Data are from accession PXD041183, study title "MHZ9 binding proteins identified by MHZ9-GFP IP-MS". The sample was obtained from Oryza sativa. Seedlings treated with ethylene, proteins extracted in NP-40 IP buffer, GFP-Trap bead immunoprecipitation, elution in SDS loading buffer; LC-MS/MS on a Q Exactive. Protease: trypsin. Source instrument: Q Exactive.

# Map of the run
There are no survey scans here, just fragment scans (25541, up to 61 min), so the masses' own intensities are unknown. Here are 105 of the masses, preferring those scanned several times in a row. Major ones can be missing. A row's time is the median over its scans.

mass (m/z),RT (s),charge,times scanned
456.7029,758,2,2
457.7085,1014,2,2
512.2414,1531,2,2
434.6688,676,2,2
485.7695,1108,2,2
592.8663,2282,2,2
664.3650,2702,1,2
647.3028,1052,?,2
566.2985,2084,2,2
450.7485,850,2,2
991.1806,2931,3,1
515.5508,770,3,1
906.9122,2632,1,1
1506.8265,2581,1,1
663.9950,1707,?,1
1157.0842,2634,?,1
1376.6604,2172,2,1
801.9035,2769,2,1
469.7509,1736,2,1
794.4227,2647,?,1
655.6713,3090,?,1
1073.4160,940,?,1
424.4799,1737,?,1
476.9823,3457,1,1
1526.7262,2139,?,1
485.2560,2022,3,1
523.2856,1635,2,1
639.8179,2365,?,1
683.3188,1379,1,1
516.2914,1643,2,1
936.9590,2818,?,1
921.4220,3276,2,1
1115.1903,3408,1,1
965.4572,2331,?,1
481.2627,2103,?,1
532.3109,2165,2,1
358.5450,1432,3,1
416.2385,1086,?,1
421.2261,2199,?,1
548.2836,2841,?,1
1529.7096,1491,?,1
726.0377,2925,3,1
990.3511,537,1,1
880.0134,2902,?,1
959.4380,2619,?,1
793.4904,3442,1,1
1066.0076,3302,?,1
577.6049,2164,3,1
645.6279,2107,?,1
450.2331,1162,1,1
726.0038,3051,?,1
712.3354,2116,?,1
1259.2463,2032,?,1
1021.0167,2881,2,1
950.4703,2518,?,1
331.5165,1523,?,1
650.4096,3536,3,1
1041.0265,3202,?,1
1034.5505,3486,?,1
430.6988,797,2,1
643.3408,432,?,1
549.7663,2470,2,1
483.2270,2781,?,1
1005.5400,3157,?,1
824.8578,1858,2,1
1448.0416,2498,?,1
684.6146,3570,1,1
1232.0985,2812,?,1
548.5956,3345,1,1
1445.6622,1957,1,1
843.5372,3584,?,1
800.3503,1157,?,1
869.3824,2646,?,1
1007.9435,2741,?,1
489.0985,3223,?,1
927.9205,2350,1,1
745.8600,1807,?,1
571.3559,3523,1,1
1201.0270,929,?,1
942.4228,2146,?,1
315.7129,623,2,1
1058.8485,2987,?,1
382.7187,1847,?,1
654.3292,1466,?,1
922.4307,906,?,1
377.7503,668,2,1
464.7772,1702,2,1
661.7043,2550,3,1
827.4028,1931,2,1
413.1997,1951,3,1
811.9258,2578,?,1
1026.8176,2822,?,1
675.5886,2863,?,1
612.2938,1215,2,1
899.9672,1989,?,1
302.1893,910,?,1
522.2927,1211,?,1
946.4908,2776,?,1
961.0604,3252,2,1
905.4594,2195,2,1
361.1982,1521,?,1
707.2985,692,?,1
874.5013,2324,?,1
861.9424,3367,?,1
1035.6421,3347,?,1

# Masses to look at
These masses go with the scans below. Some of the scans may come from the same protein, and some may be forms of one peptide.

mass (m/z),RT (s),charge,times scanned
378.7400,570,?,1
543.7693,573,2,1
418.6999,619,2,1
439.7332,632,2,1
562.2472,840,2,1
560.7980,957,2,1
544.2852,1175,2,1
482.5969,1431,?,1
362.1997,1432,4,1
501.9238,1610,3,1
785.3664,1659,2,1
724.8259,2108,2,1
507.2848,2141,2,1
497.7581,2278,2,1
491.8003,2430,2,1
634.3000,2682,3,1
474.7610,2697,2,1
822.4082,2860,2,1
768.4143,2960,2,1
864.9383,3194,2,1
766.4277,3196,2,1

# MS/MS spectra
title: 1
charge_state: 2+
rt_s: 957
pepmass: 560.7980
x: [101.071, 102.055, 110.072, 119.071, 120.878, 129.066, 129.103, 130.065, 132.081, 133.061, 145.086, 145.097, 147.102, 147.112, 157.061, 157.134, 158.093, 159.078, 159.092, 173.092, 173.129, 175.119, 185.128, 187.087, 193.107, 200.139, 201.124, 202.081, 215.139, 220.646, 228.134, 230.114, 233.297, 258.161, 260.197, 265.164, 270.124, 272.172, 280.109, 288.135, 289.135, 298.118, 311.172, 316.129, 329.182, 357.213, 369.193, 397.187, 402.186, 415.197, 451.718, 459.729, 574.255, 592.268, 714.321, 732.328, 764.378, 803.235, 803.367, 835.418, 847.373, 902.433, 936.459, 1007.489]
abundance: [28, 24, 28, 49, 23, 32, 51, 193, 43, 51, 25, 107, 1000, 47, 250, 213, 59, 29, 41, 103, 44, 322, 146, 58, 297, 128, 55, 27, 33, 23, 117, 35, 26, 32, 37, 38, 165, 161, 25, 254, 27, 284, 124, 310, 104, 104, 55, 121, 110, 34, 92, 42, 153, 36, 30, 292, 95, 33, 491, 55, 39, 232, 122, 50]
Best match: IATASSDNTIK (90%)
Ion assignments:
ion	m/z
y1	147.112
y2	260.197
y7	764.378
y8	835.418
y9	936.459
y10	1007.489
b2	185.128
b4	357.213
y1-H2O	129.103
y9-H2O 2+	459.729
a2	157.134

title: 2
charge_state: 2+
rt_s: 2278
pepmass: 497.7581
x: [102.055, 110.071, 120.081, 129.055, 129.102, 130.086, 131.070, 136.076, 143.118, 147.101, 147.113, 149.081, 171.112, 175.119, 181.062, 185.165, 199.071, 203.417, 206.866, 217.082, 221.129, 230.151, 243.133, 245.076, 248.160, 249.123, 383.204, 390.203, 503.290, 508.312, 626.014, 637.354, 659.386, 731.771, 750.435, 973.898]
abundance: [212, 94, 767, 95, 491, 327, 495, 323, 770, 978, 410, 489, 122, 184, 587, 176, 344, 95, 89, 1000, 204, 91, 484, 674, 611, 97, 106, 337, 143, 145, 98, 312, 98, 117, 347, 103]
Best match: DEIEFITK (90%)
Ion assignments:
ion	m/z
y1	147.113
y2	248.160
y4	508.312
y5	637.354
y6	750.435
b2	245.076
y1-H2O	129.102
y1-NH3	130.086
y2-H2O	230.151
a2	217.082
int. IEF	390.203
Imm-E	102.055
Imm-F	120.081

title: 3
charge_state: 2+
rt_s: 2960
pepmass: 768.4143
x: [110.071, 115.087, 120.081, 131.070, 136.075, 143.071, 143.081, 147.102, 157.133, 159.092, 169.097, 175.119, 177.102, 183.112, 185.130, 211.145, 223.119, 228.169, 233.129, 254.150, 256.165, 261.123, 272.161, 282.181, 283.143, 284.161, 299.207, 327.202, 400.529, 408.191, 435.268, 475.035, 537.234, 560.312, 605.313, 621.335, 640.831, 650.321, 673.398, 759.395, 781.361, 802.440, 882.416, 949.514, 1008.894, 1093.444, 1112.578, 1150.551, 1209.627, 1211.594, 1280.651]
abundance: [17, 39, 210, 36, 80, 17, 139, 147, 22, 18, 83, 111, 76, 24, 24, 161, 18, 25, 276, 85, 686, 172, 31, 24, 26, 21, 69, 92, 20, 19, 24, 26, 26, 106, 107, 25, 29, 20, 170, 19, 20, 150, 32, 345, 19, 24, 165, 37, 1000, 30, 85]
Best match: AALAPYFELTNAVR (99%)
Ion assignments:
ion	m/z
y1	175.119
y5	560.312
y6	673.398
y7	802.440
y8	949.514
y9	1112.578
y10	1209.627
y10 2+	605.313
y11	1280.651
y11 2+	640.831
b2	143.081
b3	256.165
b4	327.202
a2	115.087
a3	228.169
a4	299.207
int. AL-CO	157.133
int. AP	169.097
int. AL	185.130
int. PY-CO	233.129
int. PY	261.123
int. LAP	282.181
int. PYF	408.191
int. PYFE	537.234
int. PYFEL	650.321
Imm-F	120.081
Imm-Y	136.075

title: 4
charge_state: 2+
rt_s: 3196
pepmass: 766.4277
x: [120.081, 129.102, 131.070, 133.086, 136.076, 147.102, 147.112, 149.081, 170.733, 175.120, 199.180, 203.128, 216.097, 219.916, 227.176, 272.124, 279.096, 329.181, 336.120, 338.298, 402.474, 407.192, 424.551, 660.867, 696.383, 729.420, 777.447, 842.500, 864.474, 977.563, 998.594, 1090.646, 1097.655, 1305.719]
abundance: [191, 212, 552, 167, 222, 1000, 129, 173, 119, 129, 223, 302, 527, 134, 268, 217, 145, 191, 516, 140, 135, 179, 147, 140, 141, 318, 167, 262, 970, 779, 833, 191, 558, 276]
Best match: YDGVVGVLGALEAIR (99%)
Ion assignments:
ion	m/z
y1	175.120
y7	729.420
y8	842.500
y10	998.594
y11	1097.655
b2	279.096
b3	336.120
int. DGV	272.124
Imm-Y	136.076

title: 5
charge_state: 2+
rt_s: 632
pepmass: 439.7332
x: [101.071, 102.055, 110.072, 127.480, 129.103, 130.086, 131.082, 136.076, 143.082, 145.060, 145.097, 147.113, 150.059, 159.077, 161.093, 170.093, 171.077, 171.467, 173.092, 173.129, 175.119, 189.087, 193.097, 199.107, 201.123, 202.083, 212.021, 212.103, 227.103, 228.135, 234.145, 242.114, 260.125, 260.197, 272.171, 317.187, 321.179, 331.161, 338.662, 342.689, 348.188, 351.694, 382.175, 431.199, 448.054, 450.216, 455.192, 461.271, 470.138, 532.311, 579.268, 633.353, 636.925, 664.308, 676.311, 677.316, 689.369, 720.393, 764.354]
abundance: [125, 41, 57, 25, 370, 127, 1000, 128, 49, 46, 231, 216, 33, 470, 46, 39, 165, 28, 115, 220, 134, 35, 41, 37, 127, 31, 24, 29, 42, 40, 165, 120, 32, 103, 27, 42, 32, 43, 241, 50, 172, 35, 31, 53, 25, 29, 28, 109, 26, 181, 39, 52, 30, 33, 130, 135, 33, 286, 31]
Best match: SASTALNSK (99%)
Ion assignments:
ion	m/z
y1	147.113
y2	234.145
y3	348.188
y4	461.271
y5	532.311
y6	633.353
y6 2+	317.187
y7	720.393
b2	159.077
y1-H2O	129.103
y1-NH3	130.086
y3-NH3	331.161
y7-H2O 2+	351.694
a2	131.082
int. TA-CO	145.097
int. ST-CO	161.093
int. ST-H2O	171.077
int. TA	173.092
int. ST	189.087
int. NS	202.083
int. LN	228.135
int. AST-H2O	242.114
int. AST	260.125

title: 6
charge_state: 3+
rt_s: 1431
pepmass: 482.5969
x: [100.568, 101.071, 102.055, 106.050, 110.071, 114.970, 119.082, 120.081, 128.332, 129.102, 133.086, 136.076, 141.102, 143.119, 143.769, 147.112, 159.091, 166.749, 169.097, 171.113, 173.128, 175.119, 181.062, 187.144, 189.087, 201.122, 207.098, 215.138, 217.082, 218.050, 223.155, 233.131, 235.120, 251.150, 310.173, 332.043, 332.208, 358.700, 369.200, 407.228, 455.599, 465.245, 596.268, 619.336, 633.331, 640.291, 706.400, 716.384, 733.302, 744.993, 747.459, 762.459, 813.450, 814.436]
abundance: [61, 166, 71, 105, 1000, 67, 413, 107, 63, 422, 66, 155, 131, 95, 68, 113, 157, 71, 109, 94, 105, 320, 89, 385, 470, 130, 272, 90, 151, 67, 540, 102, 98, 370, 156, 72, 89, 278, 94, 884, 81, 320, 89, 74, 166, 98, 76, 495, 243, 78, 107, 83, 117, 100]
Best match: HLVDPAPPHLHGR (99%)
Ion assignments:
ion	m/z
y1	175.119
y3	369.200
y5	619.336
y5 2+	310.173
y6	716.384
y6 2+	358.700
y7	813.450
y7 2+	407.228
b2	251.150
b4	465.245
b6	633.331
y4-NH3 2+	233.131
b3-H2O	332.208
a2	223.155
int. PA-CO	141.102
int. PA	169.097
int. PH	235.120
Imm-H	110.071

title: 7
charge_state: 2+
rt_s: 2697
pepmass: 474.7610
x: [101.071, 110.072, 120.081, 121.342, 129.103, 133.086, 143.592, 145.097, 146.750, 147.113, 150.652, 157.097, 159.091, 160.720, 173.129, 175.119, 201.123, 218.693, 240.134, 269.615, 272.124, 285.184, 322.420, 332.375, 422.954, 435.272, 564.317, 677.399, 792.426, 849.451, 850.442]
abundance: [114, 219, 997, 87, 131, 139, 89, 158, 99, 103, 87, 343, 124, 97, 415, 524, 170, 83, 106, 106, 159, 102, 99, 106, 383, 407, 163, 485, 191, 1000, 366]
Best match: VGDLELFR (99%)
Ion assignments:
ion	m/z
y1	175.119
y3	435.272
y4	564.317
y5	677.399
y6	792.426
y7	849.451
b2	157.097
b3	272.124
a2	129.103
Imm-F	120.081

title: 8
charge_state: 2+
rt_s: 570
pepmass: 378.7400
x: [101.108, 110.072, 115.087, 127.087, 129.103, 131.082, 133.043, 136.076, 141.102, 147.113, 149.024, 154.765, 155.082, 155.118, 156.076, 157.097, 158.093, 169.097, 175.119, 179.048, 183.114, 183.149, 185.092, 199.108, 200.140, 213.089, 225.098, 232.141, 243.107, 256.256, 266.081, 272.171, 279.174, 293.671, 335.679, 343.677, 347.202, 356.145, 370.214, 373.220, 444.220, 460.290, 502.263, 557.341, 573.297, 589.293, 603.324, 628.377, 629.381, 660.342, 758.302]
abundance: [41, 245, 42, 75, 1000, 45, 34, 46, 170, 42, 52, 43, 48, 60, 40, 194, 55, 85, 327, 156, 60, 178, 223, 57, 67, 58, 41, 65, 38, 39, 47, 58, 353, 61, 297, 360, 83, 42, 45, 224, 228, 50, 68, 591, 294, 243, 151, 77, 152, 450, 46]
Best match: KAPITAR (98%)
Ion assignments:
ion	m/z
y1	175.119
y3	347.202
y4	460.290
y5	557.341
y5 2+	279.174
y6	628.377
b2	200.140
y1-NH3	158.093
b2-NH3	183.114
a1	101.108

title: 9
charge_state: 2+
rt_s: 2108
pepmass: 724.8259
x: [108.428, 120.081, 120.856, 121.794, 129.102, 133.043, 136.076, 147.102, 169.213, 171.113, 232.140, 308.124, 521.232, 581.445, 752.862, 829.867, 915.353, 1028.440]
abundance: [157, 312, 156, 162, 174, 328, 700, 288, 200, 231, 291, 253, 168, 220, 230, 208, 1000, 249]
Best match: YGSLLASC(cam)SYDGR (80%)
Ion assignments:
ion	m/z
y2	232.140
y8	915.353
y9	1028.440
b3	308.124
Imm-C(cam)	133.043
Imm-Y	136.076

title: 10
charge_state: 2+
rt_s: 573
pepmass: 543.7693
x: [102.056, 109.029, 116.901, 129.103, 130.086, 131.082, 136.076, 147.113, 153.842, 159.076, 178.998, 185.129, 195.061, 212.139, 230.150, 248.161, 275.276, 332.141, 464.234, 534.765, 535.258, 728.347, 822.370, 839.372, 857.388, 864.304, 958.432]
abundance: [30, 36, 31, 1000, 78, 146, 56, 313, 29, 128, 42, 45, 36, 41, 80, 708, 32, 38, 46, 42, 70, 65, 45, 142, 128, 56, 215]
Best match: KTETYTDTK (99%)
Ion assignments:
ion	m/z
y1	147.113
y2	248.161
y4	464.234
y6	728.347
y7	857.388
y8	958.432
b2	230.150
b7	839.372
y1-H2O	129.103
y1-NH3	130.086
b2-H2O	212.139
precursor-H2O 2+	534.765
precursor-NH3 2+	535.258
Imm-E	102.056
Imm-Y	136.076

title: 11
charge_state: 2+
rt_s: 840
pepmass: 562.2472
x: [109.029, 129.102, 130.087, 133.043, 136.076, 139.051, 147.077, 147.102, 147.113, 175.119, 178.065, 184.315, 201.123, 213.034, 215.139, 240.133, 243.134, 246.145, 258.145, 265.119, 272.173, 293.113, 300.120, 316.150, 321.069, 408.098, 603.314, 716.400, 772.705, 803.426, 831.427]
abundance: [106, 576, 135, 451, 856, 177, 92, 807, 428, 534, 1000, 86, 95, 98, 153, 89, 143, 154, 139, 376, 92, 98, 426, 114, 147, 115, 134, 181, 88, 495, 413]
Best match: C(cam)C(cam)SLQEAQK (98%)
Ion assignments:
ion	m/z
y1	147.113
y5	603.314
y6	716.400
y7	803.426
b2	321.069
b3	408.098
y1-H2O	129.102
y1-NH3	130.087
y2-NH3	258.145
a1	133.043

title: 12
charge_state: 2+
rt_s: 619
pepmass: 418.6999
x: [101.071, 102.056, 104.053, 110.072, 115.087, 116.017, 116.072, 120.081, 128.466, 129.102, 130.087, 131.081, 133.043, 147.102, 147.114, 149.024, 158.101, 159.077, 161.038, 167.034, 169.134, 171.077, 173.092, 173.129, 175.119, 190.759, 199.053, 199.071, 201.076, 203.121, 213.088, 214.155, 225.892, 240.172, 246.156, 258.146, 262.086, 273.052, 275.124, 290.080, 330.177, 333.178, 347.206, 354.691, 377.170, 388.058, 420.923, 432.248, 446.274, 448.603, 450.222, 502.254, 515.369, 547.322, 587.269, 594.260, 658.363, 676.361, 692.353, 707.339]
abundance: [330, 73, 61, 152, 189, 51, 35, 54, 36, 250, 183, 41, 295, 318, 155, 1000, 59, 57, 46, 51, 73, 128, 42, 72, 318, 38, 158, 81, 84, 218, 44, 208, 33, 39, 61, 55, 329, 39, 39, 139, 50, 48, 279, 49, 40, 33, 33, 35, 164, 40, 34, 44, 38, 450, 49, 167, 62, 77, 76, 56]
Best match: C(cam)ETVTAR (99%)
Ion assignments:
ion	m/z
y1	175.119
y2	246.156
y3	347.206
y4	446.274
y5	547.322
y6	676.361
b2	290.080
y3-NH3	330.177
a1	133.043
a2	262.086
Imm-E	102.056

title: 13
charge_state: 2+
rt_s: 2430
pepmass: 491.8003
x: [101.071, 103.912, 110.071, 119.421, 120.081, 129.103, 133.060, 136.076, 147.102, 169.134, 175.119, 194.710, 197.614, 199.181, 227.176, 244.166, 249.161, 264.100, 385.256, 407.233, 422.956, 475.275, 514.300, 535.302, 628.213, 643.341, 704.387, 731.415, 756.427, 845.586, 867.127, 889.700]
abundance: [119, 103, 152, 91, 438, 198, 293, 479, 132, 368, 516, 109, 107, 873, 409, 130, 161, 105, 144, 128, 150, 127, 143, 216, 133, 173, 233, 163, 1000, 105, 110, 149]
Best match: LLLEEPIR (99%)
Ion assignments:
ion	m/z
y1	175.119
y3	385.256
y4	514.300
y5	643.341
y6	756.427
b2	227.176
a2	199.181

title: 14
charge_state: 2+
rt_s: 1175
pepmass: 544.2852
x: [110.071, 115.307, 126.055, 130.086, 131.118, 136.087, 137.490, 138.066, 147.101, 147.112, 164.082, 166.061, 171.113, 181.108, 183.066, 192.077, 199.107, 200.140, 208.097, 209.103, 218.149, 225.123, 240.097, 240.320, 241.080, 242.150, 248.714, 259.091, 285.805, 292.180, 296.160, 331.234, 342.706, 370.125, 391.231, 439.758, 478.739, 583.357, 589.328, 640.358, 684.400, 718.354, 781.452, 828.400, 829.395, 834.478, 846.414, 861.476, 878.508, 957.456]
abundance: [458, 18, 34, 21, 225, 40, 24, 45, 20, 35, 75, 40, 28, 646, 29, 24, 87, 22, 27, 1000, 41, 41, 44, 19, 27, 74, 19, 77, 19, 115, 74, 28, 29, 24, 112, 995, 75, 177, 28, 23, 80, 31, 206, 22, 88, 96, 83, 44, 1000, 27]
Best match: LQQEEELAK (90%)
Ion assignments:
ion	m/z
y1	147.112
y2	218.149
y3	331.234
y5	589.328
y6	718.354
y7	846.414
b2	242.150
y1-NH3	130.086
y2-H2O	200.140
y7-H2O	828.400
y7-NH3	829.395
y8-NH3	957.456
y8-H2O 2+	478.739
b2-NH3	225.123

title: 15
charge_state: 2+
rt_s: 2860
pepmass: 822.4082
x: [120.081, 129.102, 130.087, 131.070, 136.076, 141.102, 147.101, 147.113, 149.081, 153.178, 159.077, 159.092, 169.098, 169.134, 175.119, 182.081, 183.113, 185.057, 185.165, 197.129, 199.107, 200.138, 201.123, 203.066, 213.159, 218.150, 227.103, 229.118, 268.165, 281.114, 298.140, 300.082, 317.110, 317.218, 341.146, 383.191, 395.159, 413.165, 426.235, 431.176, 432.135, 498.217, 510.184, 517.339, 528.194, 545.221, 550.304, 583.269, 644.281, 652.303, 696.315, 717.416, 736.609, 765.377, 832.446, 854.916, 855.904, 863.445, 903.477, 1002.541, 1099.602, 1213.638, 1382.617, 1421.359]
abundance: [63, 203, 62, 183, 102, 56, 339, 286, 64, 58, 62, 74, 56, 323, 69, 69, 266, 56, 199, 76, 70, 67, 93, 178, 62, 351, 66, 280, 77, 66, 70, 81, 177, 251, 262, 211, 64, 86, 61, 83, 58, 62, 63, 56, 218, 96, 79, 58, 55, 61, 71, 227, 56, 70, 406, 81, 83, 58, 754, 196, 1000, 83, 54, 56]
Best match: LDSDNPVADAESIVAK (99%)
Ion assignments:
ion	m/z
y1	147.113
y2	218.150
y3	317.218
y5	517.339
y7	717.416
y8	832.446
y9	903.477
y10	1002.541
y11	1099.602
y11 2+	550.304
y12	1213.638
b2	229.118
b4	431.176
b5	545.221
y1-H2O	129.102
y1-NH3	130.087
y2-H2O	200.138
b3-H2O	298.140
b4-H2O	413.165
b5-NH3	528.194
a2	201.123
int. PV-CO	169.134
int. DS-H2O	185.057
int. IV-CO	185.165
int. PV	197.129
int. DS	203.066
int. IV	213.159
int. PVA	268.165
int. SDN	317.110
int. PVAD	383.191
int. DSDN	432.135
int. PVADAE	583.269

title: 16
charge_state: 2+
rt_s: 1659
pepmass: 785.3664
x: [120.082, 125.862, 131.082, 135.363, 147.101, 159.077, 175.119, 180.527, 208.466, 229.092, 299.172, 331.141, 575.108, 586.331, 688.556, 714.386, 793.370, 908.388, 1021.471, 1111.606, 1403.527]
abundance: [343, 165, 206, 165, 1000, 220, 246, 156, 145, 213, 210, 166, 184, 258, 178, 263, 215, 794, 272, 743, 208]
Best match: SASTTTIDLSSDESR (90%)
Ion assignments:
ion	m/z
y1	175.119
y7	793.370
y8	908.388
y9	1021.471
b2	159.077
a2	131.082

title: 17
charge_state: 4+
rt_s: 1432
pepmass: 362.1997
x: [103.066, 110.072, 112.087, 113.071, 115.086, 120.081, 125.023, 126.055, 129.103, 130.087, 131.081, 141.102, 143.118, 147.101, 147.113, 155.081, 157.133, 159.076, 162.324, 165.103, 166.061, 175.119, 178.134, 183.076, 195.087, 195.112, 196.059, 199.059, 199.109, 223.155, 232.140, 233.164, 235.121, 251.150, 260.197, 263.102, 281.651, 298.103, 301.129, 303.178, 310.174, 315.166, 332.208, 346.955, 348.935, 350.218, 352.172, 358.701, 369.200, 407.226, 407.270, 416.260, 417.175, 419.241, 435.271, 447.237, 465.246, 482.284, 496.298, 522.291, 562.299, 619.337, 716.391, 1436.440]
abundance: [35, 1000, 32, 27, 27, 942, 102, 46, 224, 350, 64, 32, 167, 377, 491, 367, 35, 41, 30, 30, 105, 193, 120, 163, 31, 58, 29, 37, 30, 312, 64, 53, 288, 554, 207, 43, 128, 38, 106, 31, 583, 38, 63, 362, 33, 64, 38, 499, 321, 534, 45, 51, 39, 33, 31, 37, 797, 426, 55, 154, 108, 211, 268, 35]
The same neutral mass as scan 6, in a different charge state and at about the same time. The peaks in common include that scan's b4, y1, y3, y5, y5 2+, y6, y6 2+ and y7 2+.
Best match: HLVDPAPPHLHGR (99%)
Ion assignments:
ion	m/z
y1	175.119
y2	232.140
y3	369.200
y4	482.284
y5	619.337
y5 2+	310.174
y6	716.391
y6 2+	358.701
y7 2+	407.226
b2	251.150
b3	350.218
b4	465.246
b5	562.299
b5 2+	281.651
y3-NH3	352.172
b3-H2O	332.208
b4-H2O	447.237
a2	223.155
int. HG	195.087
int. PP	195.112
int. PH	235.121
Imm-H	110.072
Imm-R-NH3	112.087

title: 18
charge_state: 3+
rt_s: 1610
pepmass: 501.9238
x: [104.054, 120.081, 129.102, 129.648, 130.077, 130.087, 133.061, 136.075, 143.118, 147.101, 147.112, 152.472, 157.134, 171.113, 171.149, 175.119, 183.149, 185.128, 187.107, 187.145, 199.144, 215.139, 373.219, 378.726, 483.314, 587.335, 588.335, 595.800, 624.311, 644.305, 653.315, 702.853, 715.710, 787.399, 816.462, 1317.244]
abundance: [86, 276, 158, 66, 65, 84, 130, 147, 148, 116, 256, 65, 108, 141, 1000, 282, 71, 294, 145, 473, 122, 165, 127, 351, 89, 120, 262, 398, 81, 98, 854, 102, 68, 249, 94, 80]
Best match: VVDSMTDNLRPTR (99%)
Ion assignments:
ion	m/z
y1	175.119
y3	373.219
y6 2+	378.726
y10 2+	595.800
y11 2+	653.315
y12 2+	702.853
b2	199.144
y11-H2O 2+	644.305
a2	171.149
Imm-M	104.054

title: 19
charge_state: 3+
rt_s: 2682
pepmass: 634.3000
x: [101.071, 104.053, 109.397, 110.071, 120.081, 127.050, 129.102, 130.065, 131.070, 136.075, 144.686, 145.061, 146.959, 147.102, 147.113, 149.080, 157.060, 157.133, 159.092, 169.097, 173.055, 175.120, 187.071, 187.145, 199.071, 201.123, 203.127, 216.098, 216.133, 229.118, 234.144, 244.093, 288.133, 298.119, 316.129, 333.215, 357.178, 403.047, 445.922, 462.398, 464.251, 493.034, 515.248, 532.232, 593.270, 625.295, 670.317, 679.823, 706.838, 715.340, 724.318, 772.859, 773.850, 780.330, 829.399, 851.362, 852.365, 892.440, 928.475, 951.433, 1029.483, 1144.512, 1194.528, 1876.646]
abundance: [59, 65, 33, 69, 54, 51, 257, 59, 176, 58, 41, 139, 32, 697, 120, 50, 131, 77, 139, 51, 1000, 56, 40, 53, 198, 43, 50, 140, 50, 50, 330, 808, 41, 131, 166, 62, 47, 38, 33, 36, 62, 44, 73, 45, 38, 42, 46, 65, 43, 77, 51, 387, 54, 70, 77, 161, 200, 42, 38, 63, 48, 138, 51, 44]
Best match: DGAIDATIDHANGWMVSK (99%)
Ion assignments:
ion	m/z
y1	147.113
y2	234.144
y3	333.215
y4	464.251
y8	892.440
y9	1029.483
y9 2+	515.248
y10	1144.512
y12 2+	679.823
y13 2+	715.340
y14 2+	772.859
y15 2+	829.399
b2	173.055
b3	244.093
b4	357.178
b12	1194.528
y1-H2O	129.102
y2-H2O	216.133
y13-NH3 2+	706.838
a2	145.061
a3	216.098
int. DA	187.071
int. ID-CO	201.123
int. ID	229.118
Imm-M	104.053
Imm-H	110.071
Imm-W	159.092

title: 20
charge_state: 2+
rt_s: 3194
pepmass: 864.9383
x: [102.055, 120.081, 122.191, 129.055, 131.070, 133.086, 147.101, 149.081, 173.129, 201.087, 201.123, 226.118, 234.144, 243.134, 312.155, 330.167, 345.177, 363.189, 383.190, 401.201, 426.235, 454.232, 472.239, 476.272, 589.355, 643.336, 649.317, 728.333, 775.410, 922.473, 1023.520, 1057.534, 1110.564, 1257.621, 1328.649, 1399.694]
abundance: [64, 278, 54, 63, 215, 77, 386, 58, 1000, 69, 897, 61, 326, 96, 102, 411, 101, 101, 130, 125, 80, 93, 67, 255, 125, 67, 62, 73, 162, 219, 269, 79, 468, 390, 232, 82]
Best match: SLEAAFSTFGEILESK (99%)
Ion assignments:
ion	m/z
y2	234.144
y3	363.189
y4	476.272
y5	589.355
y7	775.410
y8	922.473
y9	1023.520
y10	1110.564
y11	1257.621
y12	1328.649
y13	1399.694
b2	201.123
b3	330.167
b4	401.201
b5	472.239
y3-H2O	345.177
b3-H2O	312.155
b4-H2O	383.190
b5-H2O	454.232
a2	173.129
int. EA	201.087
int. LE	243.134
Imm-E	102.055
Imm-F	120.081

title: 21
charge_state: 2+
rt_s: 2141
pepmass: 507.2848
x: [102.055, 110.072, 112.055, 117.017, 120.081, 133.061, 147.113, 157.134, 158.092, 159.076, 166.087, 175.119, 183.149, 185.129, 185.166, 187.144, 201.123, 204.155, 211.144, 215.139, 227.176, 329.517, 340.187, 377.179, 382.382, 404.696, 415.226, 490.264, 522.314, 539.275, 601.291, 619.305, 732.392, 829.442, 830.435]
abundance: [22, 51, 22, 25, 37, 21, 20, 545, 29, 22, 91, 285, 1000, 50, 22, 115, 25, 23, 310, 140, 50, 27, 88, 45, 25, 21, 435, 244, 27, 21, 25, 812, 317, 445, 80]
Best match: AIPIELSDR (99%)
Ion assignments:
ion	m/z
y1	175.119
y3	377.179
y4	490.264
y5	619.305
y6	732.392
y7	829.442
y7 2+	415.226
b2	185.129
y1-NH3	158.092
y5-H2O	601.291
a2	157.134
int. IP-CO	183.149
int. LS	201.123
int. IP	211.144
int. PIE	340.187
Imm-E	102.055

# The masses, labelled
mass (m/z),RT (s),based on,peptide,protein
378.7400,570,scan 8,KAPITAR,21D7 (A0A0P0XIP3)
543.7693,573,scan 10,KTETYTDTK,T-complex protein 1 subunit delta (B9FWP3)
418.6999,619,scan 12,C(cam)ETVTAR,Os04g0452400 protein (Q0JCS2)
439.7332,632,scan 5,SASTALNSK,T-complex protein 1 subunit delta (B9FWP3)
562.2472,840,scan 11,C(cam)C(cam)SLQEAQK,Os04g0452400 protein (Q0JCS2)
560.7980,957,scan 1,IATASSDNTIK,Os02g0135800 protein (A3A2X0)
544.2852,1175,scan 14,LQQEEELAK,21D7 (A0A0P0XIP3)
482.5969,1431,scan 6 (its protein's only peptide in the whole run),HLVDPAPPHLHGR,Os01g0969100 (rests on one peptide)
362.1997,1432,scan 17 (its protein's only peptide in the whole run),HLVDPAPPHLHGR,Os01g0969100 (rests on one peptide)
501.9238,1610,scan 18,VVDSMTDNLRPTR,Os11g0148500 (or a close relative)
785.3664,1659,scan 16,SASTTTIDLSSDESR,Os11g0528300 protein (A0A8J8YMW0)
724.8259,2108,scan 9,YGSLLASC(cam)SYDGR (uncertain),"Os02g0135800 protein (A3A2X0), if the peptide is right"
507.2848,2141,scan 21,AIPIELSDR,T-complex protein 1 subunit delta (B9FWP3)
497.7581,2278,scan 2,DEIEFITK,T-complex protein 1 subunit delta (B9FWP3)
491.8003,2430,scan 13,LLLEEPIR,Os11g0148500 (or a close relative)
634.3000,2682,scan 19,DGAIDATIDHANGWMVSK,21D7 (A0A0P0XIP3)
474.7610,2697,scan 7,VGDLELFR,a variant or close relative of 21D7 (A0A0P0XIP3)
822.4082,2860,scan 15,LDSDNPVADAESIVAK,21D7 (A0A0P0XIP3)
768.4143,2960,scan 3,AALAPYFELTNAVR,a variant or close relative of 21D7 (A0A0P0XIP3)
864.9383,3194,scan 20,SLEAAFSTFGEILESK,Os12g0632000 protein (A0A8J8XBX8)
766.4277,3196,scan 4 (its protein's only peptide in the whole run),YDGVVGVLGALEAIR,UAH (rests on one peptide)

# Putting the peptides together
- Scans 2, 5, 10 and 21: 4 peptides of T-complex protein 1 subunit delta (Os02g0332200, B9FWP3). These scans cover residues 14-22, 146-154, 160-168 and 327-334 of its 534 residues.
- Scans 3, 7, 8, 14, 15 and 19: 6 peptides of 21D7 (Os08g0550100, A0A0P0XIP3) or of its close relatives.
- Scans 11 and 12: 2 peptides of Os04g0452400 protein (Os04g0452400, Q0JCS2). These scans cover residues 187-193 and 234-242 of its 367 residues.
- Scans 13 and 18: 2 peptides of Pyruvate kinase 1, cytosolic (Os11g0148500, Q2RAK2). These scans cover residues 6-13 and 315-327 of its 527 residues. Each could also come from a close relative.